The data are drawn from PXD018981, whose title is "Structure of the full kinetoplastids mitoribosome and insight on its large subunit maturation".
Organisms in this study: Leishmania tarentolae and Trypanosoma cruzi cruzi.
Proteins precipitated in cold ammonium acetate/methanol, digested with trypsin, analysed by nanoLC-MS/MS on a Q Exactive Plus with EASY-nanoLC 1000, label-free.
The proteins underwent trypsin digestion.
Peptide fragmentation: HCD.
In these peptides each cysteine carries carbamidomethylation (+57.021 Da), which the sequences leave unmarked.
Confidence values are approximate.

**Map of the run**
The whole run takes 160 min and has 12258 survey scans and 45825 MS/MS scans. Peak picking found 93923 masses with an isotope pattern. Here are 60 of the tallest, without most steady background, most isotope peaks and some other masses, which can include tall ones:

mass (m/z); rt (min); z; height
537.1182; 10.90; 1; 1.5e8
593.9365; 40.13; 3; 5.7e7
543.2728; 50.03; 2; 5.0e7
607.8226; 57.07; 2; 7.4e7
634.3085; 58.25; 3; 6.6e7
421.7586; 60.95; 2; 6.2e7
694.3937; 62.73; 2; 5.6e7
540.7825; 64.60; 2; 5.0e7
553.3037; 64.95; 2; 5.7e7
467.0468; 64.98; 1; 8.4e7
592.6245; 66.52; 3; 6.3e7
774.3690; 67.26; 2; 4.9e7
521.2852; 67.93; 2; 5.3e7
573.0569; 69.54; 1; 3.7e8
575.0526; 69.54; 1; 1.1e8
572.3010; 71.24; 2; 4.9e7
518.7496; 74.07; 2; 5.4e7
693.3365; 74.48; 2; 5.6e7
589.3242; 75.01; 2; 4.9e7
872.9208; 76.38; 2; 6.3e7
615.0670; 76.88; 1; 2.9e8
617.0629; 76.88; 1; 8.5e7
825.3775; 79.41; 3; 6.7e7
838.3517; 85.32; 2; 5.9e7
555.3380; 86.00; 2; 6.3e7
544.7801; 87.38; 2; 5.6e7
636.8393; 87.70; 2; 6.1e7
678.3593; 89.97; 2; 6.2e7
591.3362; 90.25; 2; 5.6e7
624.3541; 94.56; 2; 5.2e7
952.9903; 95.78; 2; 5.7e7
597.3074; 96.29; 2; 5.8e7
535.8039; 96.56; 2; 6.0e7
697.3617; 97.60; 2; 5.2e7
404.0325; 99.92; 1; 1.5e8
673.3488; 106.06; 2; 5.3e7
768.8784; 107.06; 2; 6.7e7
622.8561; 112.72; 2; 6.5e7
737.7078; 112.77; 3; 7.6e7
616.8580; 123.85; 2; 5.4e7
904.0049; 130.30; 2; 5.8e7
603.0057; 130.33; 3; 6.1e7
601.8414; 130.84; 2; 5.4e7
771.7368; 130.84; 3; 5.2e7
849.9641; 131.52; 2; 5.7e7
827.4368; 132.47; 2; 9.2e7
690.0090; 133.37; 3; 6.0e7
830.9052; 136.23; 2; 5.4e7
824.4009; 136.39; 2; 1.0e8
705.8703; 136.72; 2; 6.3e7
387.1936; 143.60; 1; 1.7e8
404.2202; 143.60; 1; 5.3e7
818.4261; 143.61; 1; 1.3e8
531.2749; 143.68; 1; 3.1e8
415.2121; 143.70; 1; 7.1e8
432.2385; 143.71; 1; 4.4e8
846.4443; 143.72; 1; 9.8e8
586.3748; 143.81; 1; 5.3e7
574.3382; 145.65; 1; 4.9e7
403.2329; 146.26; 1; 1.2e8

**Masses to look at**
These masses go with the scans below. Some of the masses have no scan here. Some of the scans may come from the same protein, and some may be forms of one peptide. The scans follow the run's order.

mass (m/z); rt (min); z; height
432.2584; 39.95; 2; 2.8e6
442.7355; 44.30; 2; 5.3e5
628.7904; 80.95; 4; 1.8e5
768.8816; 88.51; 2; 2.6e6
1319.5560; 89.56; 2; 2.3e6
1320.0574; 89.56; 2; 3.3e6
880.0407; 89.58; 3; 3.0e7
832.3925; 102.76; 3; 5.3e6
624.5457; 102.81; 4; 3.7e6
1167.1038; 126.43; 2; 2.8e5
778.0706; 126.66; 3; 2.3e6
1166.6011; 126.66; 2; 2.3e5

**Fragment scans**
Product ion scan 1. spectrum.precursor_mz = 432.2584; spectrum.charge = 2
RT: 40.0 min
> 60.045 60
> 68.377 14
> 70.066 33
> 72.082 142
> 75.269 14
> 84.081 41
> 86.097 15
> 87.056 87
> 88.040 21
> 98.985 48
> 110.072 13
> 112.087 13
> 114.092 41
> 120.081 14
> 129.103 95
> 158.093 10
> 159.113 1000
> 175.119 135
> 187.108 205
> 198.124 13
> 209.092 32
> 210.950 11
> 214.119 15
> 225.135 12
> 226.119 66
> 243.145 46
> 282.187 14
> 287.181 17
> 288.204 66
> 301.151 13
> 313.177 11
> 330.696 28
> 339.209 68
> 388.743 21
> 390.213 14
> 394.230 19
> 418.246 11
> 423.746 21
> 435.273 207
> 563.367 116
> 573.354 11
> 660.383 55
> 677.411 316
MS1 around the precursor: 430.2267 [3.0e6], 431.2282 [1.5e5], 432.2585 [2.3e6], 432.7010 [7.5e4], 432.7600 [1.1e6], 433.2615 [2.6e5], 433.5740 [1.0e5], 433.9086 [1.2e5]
Ranking:
#1 SVNKFLR [near certain, 99%]
Ions assigned:
175.119  y(1)
288.204  y(2)
435.273  y(3)
563.367  y(4)
282.187  y(4)++
677.411  y(5)
339.209  y(5)++
388.743  y(6)++
187.108  b(2)
301.151  b(3)
158.093  y(1)-NH3
418.246  y(3)-NH3
660.383  y(5)-NH3
330.696  y(5)-NH3++
60.045  a(1)
159.113  a(2)
423.746  p-NH3++
214.119  VN internal
243.145  NK internal
390.213  NKF internal
72.082  imm(V)
84.081  imm(K-NH3)
86.097  imm(L/I)
87.056  imm(N)
112.087  imm(R-NH3)
120.081  imm(F)

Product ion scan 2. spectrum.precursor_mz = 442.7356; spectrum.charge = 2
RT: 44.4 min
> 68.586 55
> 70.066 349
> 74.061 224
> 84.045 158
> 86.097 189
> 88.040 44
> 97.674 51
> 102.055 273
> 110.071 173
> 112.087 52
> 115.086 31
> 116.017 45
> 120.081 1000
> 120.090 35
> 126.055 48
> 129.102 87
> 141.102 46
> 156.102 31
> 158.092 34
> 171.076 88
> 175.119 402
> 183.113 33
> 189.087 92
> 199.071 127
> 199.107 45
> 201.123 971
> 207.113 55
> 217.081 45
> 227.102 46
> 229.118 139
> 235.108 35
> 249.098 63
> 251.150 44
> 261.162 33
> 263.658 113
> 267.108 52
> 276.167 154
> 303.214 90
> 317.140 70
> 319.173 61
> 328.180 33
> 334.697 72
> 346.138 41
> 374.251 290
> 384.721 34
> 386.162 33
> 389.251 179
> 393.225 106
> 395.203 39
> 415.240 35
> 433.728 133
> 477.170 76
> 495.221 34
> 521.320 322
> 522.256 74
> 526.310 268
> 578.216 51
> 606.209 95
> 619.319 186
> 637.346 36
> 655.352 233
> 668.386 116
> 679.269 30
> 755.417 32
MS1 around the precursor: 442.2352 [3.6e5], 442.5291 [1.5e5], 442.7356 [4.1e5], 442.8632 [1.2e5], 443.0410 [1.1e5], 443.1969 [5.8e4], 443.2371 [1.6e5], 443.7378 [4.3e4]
Ranking:
#1 ESFFAKR [near certain, 99%]
Ions assigned:
175.119  y(1)
303.214  y(2)
374.251  y(3)
521.320  y(4)
261.162  y(4)++
668.386  y(5)
334.697  y(5)++
755.417  y(6)
217.081  b(2)
158.092  y(1)-NH3
199.071  b(2)-H2O
346.138  b(3)-H2O
102.055  a(1)
189.087  a(2)
433.728  p-H2O++
84.045  imm(E-H2O)
112.087  imm(R-NH3)
120.081  imm(F)

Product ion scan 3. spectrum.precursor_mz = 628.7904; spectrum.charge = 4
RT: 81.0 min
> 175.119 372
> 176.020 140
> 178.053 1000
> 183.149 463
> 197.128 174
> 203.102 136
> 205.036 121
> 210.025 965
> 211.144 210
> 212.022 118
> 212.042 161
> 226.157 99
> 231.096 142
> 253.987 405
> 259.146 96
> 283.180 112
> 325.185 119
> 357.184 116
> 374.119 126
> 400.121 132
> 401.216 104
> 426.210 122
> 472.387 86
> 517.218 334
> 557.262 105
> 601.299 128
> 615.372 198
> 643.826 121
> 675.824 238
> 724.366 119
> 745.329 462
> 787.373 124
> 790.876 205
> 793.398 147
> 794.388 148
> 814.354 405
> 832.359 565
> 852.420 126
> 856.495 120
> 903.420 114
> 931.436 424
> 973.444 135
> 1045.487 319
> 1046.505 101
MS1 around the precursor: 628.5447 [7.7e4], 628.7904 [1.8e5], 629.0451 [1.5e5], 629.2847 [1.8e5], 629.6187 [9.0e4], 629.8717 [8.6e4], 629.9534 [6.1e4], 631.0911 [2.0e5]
Ranking:
#1 RAECIDSVTESM[+15.9949]SVAEDAAAARR picked at isotope +1 [very likely, 90%]
Ions assigned:
175.119  y(1)
615.372  y(6)
675.824  y(13)++
790.876  y(15)++
357.184  b(3)
517.218  b(4)
745.329  b(6)
832.359  b(7)
931.436  b(8)
643.826  y(13)-CH4SO++
814.354  b(7)-H2O

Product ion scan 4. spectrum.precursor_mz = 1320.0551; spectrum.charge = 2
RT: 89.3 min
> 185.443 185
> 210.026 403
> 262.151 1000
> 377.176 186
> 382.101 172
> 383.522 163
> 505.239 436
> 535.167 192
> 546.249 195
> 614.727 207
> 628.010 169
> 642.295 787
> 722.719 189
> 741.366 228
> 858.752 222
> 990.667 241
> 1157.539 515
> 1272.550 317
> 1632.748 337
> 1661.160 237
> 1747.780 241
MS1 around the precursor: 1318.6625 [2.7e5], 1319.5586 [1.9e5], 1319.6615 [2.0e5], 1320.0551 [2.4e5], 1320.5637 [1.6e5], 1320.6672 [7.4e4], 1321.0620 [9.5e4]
Ranking:
#1 AADWTSDGSDFGGVDSGGGSAVHQDSR picked at isotope +1 [very likely, 90%]
Ions assigned:
262.151  y(2)
377.176  y(3)
505.239  y(4)
642.295  y(5)
741.366  y(6)
1157.539  y(12)
1272.550  y(13)
1632.748  y(17)
1747.780  y(18)

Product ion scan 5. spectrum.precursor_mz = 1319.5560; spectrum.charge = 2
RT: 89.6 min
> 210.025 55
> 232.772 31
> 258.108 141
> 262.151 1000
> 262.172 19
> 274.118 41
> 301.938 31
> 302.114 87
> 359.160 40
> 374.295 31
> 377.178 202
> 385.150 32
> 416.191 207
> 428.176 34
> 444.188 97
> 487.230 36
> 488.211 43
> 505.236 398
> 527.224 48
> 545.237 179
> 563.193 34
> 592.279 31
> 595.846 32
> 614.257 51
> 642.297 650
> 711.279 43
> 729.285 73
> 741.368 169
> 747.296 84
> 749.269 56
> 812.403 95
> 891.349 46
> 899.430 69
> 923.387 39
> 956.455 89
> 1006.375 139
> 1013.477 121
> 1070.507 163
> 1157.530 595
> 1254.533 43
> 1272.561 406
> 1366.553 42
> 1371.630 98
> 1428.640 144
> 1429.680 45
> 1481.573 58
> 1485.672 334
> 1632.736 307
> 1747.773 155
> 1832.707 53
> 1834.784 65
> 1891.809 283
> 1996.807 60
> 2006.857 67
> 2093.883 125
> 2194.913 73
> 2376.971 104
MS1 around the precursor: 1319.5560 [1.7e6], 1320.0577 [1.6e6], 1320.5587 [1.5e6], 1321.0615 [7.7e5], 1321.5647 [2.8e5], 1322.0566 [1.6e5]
Ranking:
#1 AADWTSDGSDFGGVDSGGGSAVHQDSR [near certain, 99%]
Ions assigned:
262.151  y(2)
377.178  y(3)
505.236  y(4)
642.297  y(5)
741.368  y(6)
812.403  y(7)
899.430  y(8)
956.455  y(9)
1013.477  y(10)
1070.507  y(11)
1157.530  y(12)
1272.561  y(13)
1371.630  y(14)
1428.640  y(15)
1485.672  y(16)
1632.736  y(17)
1747.773  y(18)
1834.784  y(19)
1891.809  y(20)
2006.857  y(21)
2093.883  y(22)
2194.913  y(23)
258.108  b(3)
444.188  b(4)
545.237  b(5)
747.296  b(7)
891.349  b(9)
1006.375  b(10)
1366.553  b(14)
1481.573  b(15)
1996.807  b(22)
2376.971  b(25)
487.230  y(4)-H2O
488.211  y(4)-NH3
1254.533  y(13)-H2O
527.224  b(5)-H2O
614.257  b(6)-H2O
729.285  b(7)-H2O
416.191  a(4)
274.118  DW-CO internal
302.114  DW internal

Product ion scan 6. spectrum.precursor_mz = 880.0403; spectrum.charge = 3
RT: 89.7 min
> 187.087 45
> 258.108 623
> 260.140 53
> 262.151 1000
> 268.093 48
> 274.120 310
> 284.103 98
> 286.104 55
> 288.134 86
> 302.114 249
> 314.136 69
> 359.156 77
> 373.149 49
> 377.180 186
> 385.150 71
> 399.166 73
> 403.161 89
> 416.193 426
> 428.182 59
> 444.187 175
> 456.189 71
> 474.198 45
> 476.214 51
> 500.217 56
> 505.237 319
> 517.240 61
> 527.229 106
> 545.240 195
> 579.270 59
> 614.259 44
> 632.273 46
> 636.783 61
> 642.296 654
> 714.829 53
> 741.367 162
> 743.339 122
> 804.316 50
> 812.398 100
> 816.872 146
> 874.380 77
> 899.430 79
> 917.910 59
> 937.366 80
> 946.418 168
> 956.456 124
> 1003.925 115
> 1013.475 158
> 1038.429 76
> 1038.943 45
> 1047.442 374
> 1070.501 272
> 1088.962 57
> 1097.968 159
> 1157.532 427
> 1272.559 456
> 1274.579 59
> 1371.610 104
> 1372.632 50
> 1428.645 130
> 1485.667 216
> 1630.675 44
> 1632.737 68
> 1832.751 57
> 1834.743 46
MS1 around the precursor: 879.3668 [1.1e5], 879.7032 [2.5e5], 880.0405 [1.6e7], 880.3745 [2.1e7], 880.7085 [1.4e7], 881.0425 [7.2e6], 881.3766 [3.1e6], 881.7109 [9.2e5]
Same neutral mass as scan 5, in a different charge state and at about the same time. The peaks in common include that scan's y(9), y(10), y(11), y(12), y(13), y(15), y(16) and y(17).
Ranking:
#1 AADWTSDGSDFGGVDSGGGSAVHQDSR [near certain, 99%]
Ions assigned:
262.151  y(2)
377.180  y(3)
505.237  y(4)
642.296  y(5)
741.367  y(6)
812.398  y(7)
899.430  y(8)
956.456  y(9)
1013.475  y(10)
1070.501  y(11)
1157.532  y(12)
579.270  y(12)++
1272.559  y(13)
636.783  y(13)++
1428.645  y(15)
714.829  y(15)++
1485.667  y(16)
743.339  y(16)++
1632.737  y(17)
816.872  y(17)++
874.380  y(18)++
917.910  y(19)++
946.418  y(20)++
1003.925  y(21)++
1047.442  y(22)++
1097.968  y(23)++
258.108  b(3)
444.187  b(4)
545.240  b(5)
632.273  b(6)
804.316  b(8)
1038.429  y(22)-H2O++
1088.962  y(23)-H2O++
527.229  b(5)-H2O
614.259  b(6)-H2O
416.193  a(4)
517.240  a(5)
260.140  WT-CO internal
274.120  DW-CO internal
288.134  WT internal
302.114  DW internal
359.156  GVDS internal
373.149  ADW internal
385.150  DWT-H2O internal
403.161  DWT internal
474.198  ADWT internal

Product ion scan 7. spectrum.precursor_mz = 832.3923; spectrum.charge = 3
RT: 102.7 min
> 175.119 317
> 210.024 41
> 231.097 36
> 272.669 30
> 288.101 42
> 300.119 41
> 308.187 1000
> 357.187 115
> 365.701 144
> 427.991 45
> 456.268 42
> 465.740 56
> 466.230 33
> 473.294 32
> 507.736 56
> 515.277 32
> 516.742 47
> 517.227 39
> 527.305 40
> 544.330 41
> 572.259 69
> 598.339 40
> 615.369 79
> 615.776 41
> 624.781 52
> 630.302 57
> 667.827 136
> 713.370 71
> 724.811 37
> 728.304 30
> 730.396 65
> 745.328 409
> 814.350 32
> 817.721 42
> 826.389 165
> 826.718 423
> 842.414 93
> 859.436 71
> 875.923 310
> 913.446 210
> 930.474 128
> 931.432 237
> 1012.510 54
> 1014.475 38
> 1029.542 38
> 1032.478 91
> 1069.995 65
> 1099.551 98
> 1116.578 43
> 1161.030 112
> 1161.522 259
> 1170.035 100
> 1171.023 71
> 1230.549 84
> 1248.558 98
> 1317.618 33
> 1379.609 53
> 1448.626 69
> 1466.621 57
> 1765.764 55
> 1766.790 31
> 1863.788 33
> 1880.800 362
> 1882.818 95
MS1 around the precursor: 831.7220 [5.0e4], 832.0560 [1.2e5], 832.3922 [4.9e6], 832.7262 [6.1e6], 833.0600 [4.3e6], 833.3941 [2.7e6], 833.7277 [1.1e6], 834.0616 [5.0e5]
Ranking:
#1 RAECIDSVTESMSVAEDAAAARR [near certain, 99%]
Ions assigned:
175.119  y(1)
473.294  y(4)
544.330  y(5)
272.669  y(5)++
615.369  y(6)
308.187  y(6)++
730.396  y(7)
365.701  y(7)++
859.436  y(8)
930.474  y(9)
465.740  y(9)++
1029.542  y(10)
515.277  y(10)++
1116.578  y(11)
667.827  y(13)++
875.923  y(17)++
1069.995  y(20)++
1170.035  y(22)++
357.187  b(3)
630.302  b(5)
745.328  b(6)
931.432  b(8)
1032.478  b(9)
516.742  b(9)++
1161.522  b(10)
1248.558  b(11)
624.781  b(11)++
1466.621  b(13)
1765.764  b(16)
1880.800  b(17)
1161.030  b(22)++
456.268  y(4)-NH3
527.305  y(5)-NH3
598.339  y(6)-NH3
713.370  y(7)-NH3
842.414  y(8)-NH3
913.446  y(9)-NH3
1012.510  y(10)-NH3
1099.551  y(11)-NH3
1317.618  y(13)-NH3
728.304  b(6)-NH3
814.350  b(7)-H2O
1014.475  b(9)-H2O
507.736  b(9)-H2O++
572.259  b(10)-H2O++
1230.549  b(11)-H2O
615.776  b(11)-H2O++
1448.626  b(13)-H2O
724.811  b(13)-H2O++
1863.788  b(17)-NH3
826.389  p-H2O+++
826.718  p-NH3+++
231.097  TE internal

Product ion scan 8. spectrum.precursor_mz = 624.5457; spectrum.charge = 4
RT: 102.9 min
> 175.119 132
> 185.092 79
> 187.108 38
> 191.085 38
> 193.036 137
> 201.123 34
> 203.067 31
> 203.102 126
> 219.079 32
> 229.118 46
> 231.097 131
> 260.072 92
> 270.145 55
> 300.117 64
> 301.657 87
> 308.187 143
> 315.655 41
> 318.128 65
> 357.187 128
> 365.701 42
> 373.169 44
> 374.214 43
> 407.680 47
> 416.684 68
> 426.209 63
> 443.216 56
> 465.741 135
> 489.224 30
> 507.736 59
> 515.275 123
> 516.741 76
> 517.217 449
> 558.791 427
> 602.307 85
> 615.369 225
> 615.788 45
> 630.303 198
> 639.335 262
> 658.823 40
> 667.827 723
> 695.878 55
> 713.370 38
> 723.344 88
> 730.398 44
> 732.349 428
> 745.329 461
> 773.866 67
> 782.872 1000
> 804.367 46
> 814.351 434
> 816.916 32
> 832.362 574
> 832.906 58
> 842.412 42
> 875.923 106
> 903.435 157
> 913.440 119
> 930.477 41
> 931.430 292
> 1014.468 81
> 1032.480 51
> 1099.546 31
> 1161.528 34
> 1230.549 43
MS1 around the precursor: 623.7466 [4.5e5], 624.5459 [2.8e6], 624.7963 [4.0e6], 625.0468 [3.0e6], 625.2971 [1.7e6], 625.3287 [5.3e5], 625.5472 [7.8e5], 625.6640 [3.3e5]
The same neutral mass as scan 7, at another charge and at about the same time. Recurring here: that scan's y(6)++, y(7), y(7)++, y(9), y(9)++, y(10)++, y(13)++ and y(17)++.
Ranking:
#1 RAECIDSVTESMSVAEDAAAARR [near certain, 99%]
Ions assigned:
175.119  y(1)
615.369  y(6)
308.187  y(6)++
730.398  y(7)
365.701  y(7)++
930.477  y(9)
465.741  y(9)++
515.275  y(10)++
558.791  y(11)++
667.827  y(13)++
732.349  y(14)++
782.872  y(15)++
875.923  y(17)++
357.187  b(3)
517.217  b(4)
630.303  b(5)
315.655  b(5)++
745.329  b(6)
373.169  b(6)++
832.362  b(7)
416.684  b(7)++
931.430  b(8)
1032.480  b(9)
516.741  b(9)++
1161.528  b(10)
713.370  y(7)-NH3
842.412  y(8)-NH3
913.440  y(9)-NH3
1099.546  y(11)-NH3
658.823  y(13)-H2O++
723.344  y(14)-H2O++
773.866  y(15)-H2O++
814.351  b(7)-H2O
407.680  b(7)-H2O++
1014.468  b(9)-H2O
507.736  b(9)-H2O++
1230.549  b(11)-H2O
489.224  a(4)
602.307  a(5)
804.367  a(7)
903.435  a(8)
187.108  SV internal
191.085  SM-CO internal
201.123  VT internal
203.067  DS internal
203.102  TE-CO internal
219.079  SM internal
229.118  ID internal
231.097  TE internal
300.117  TES-H2O internal
318.128  TES internal

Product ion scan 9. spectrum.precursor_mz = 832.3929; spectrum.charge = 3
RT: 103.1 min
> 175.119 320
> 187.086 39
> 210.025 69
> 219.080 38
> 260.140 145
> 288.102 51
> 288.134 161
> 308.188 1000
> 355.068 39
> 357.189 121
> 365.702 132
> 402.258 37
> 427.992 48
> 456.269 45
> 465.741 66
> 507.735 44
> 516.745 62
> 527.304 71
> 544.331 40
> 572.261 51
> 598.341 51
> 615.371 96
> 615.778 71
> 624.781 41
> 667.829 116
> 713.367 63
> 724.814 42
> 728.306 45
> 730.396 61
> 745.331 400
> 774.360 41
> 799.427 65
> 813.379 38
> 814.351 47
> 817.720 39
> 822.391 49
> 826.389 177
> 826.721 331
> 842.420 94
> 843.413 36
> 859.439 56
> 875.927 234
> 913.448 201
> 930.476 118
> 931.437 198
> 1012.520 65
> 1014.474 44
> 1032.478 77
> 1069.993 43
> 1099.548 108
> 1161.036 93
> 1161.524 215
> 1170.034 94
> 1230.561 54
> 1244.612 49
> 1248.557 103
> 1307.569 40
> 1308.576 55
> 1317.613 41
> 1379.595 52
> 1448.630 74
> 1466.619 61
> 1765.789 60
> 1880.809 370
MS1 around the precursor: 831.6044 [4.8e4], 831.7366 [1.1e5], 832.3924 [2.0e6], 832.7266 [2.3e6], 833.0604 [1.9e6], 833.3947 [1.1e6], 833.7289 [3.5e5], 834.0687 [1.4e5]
Same precursor as scan 7 and at about the same time. Shared peaks include scan 7's y(7)++, y(8), y(9), y(9)++, y(13)++, y(17)++, y(20)++ and y(22)++.
Ranking:
#1 RAECIDSVTESMSVAEDAAAARR [near certain, 99%]
Ions assigned:
175.119  y(1)
402.258  y(3)
544.331  y(5)
615.371  y(6)
308.188  y(6)++
730.396  y(7)
365.702  y(7)++
859.439  y(8)
930.476  y(9)
465.741  y(9)++
667.829  y(13)++
875.927  y(17)++
1069.993  y(20)++
1170.034  y(22)++
357.189  b(3)
745.331  b(6)
931.437  b(8)
1032.478  b(9)
516.745  b(9)++
1161.524  b(10)
1248.557  b(11)
624.781  b(11)++
1379.595  b(12)
1466.619  b(13)
1765.789  b(16)
1880.809  b(17)
1161.036  b(22)++
456.269  y(4)-NH3
527.304  y(5)-NH3
598.341  y(6)-NH3
713.367  y(7)-NH3
842.420  y(8)-NH3
913.448  y(9)-NH3
1012.520  y(10)-NH3
1099.548  y(11)-NH3
1317.613  y(13)-NH3
728.306  b(6)-NH3
814.351  b(7)-H2O
1014.474  b(9)-H2O
507.735  b(9)-H2O++
572.261  b(10)-H2O++
615.778  b(11)-H2O++
1448.630  b(13)-H2O
724.814  b(13)-H2O++
826.389  p-H2O+++
826.721  p-NH3+++
219.080  SM internal

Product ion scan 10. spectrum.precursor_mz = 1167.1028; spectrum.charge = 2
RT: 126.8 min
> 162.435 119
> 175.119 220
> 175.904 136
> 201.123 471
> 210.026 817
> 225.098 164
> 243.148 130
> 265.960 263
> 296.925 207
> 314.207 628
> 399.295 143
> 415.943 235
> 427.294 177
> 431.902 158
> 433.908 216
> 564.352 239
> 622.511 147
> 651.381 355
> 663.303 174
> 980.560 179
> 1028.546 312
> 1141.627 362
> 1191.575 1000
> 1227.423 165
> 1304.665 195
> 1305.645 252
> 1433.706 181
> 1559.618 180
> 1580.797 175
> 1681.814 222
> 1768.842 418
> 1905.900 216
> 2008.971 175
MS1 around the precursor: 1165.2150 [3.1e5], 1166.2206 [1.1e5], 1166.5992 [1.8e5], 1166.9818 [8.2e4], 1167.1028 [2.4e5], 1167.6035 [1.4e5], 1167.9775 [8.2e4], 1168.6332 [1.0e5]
Ranking:
#1 TVLIHSTFELPQGFVASESNR picked at isotope +1 [near certain, 99%]
Ions assigned:
175.119  y(1)
663.303  y(6)
1191.575  y(11)
1304.665  y(12)
1433.706  y(13)
1580.797  y(14)
1681.814  y(15)
1768.842  y(16)
1905.900  y(17)
201.123  b(2)
314.207  b(3)
427.294  b(4)
564.352  b(5)
651.381  b(6)
1028.546  b(9)
1141.627  b(10)
399.295  a(4)
225.098  HS internal

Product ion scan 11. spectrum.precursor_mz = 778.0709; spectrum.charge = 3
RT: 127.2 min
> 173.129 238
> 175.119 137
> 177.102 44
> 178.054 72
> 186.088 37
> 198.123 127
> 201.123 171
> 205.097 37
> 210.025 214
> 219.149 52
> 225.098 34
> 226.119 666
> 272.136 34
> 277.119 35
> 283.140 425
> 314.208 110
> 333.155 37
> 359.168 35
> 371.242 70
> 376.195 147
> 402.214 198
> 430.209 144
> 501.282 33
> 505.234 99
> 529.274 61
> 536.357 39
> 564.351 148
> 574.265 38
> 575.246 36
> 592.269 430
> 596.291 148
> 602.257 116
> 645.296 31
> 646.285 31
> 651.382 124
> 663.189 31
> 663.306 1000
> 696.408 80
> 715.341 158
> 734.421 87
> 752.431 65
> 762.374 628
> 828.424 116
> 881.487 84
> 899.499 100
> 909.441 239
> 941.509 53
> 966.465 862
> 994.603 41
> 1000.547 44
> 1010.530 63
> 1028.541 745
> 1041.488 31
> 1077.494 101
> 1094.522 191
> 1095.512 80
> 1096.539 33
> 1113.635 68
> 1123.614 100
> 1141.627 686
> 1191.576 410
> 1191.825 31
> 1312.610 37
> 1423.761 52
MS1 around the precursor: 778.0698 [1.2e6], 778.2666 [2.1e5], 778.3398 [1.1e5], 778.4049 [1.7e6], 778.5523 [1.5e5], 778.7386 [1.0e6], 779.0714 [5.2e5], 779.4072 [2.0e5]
Ranking:
#1 TVLIHSTFELPQGFVASESNR [near certain, 99%]
Ions assigned:
175.119  y(1)
376.195  y(3)
505.234  y(4)
592.269  y(5)
663.306  y(6)
762.374  y(7)
909.441  y(8)
966.465  y(9)
1094.522  y(10)
1191.576  y(11)
596.291  y(11)++
201.123  b(2)
314.208  b(3)
564.351  b(5)
651.382  b(6)
752.431  b(7)
899.499  b(8)
1028.541  b(9)
1141.627  b(10)
1423.761  b(13)
272.136  y(2)-NH3
359.168  y(3)-NH3
575.246  y(5)-NH3
645.296  y(6)-H2O
646.285  y(6)-NH3
1077.494  y(10)-NH3
734.421  b(7)-H2O
881.487  b(8)-H2O
1010.530  b(9)-H2O
1123.614  b(10)-H2O
173.129  a(2)
536.357  a(5)
1000.547  a(9)
1113.635  a(10)
177.102  GF-CO internal
186.088  QG internal
198.123  PQ-CO internal
205.097  GF internal
225.098  HS internal
226.119  PQ internal
277.119  FE internal
283.140  PQG internal
333.155  QGF internal
430.209  PQGF internal
529.274  PQGFV internal

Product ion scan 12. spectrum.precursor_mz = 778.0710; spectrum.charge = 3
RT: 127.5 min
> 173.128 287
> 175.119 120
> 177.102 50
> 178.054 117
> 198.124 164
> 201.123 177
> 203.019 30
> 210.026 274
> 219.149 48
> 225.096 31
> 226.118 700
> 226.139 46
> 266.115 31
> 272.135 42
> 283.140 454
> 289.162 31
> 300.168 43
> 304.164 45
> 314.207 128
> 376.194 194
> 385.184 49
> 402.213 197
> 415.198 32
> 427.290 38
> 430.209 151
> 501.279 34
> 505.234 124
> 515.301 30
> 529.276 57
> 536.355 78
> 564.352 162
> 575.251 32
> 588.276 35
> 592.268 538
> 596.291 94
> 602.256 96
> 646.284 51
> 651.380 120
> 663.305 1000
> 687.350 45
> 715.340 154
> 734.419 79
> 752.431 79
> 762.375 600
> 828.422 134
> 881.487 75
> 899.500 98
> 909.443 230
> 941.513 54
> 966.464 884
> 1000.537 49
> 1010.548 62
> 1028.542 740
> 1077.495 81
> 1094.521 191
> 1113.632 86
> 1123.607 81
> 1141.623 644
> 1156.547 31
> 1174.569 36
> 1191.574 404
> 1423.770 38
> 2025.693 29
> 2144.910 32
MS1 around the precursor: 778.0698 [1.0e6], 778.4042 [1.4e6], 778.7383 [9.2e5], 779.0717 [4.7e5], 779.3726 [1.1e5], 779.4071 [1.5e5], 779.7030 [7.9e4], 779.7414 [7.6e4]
The same precursor as scan 11 and at about the same time. Shared peaks include that scan's y(5), y(6), y(7), y(8), y(9), y(10), y(11) and y(11)++.
Ranking:
#1 TVLIHSTFELPQGFVASESNR [near certain, 99%]
Ions assigned:
175.119  y(1)
289.162  y(2)
376.194  y(3)
505.234  y(4)
592.268  y(5)
663.305  y(6)
762.375  y(7)
909.443  y(8)
966.464  y(9)
1094.521  y(10)
1191.574  y(11)
596.291  y(11)++
201.123  b(2)
314.207  b(3)
427.290  b(4)
564.352  b(5)
651.380  b(6)
752.431  b(7)
899.500  b(8)
1028.542  b(9)
1141.623  b(10)
1423.770  b(13)
272.135  y(2)-NH3
646.284  y(6)-NH3
1077.495  y(10)-NH3
734.419  b(7)-H2O
881.487  b(8)-H2O
1123.607  b(10)-H2O
173.128  a(2)
536.355  a(5)
1113.632  a(10)
198.124  PQ-CO internal
225.096  HS internal
226.118  PQ internal
283.140  PQG internal
304.164  GFV internal
430.209  PQGF internal
529.276  PQGFV internal

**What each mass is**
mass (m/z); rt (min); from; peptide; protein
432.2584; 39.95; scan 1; SVNKFLR; DUF4460 domain-containing protein (A0A640KJ79)
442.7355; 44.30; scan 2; ESFFAKR; DUF4460 domain-containing protein (A0A640KJ79)
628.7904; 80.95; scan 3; RAECIDSVTESM[+15.9949]SVAEDAAAARR picked at isotope +1; DUF4460 domain-containing protein (A0A640KJ79)
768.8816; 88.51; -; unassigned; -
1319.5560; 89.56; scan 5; AADWTSDGSDFGGVDSGGGSAVHQDSR; DUF4460 domain-containing protein (A0A640KJ79)
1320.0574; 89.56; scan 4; AADWTSDGSDFGGVDSGGGSAVHQDSR picked at isotope +1; DUF4460 domain-containing protein (A0A640KJ79)
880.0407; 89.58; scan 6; AADWTSDGSDFGGVDSGGGSAVHQDSR; DUF4460 domain-containing protein (A0A640KJ79)
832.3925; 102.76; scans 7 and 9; RAECIDSVTESMSVAEDAAAARR; DUF4460 domain-containing protein (A0A640KJ79)
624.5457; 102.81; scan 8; RAECIDSVTESMSVAEDAAAARR; DUF4460 domain-containing protein (A0A640KJ79)
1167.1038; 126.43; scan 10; TVLIHSTFELPQGFVASESNR picked at isotope +1; DUF4460 domain-containing protein (A0A640KJ79)
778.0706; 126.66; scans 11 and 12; TVLIHSTFELPQGFVASESNR; DUF4460 domain-containing protein (A0A640KJ79)
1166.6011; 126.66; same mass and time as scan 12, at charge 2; TVLIHSTFELPQGFVASESNR; DUF4460 domain-containing protein (A0A640KJ79)

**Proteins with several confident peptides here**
- Scans 1, 2, 3, 4, 5, 6, 7, 8, 9, 10, 11 and 12: 5 peptides of DUF4460 domain-containing protein (LtaPh_2619800, A0A640KJ79). These scans cover residues 109-115, 119-166, 172-178 and 183-205 of its 739 residues.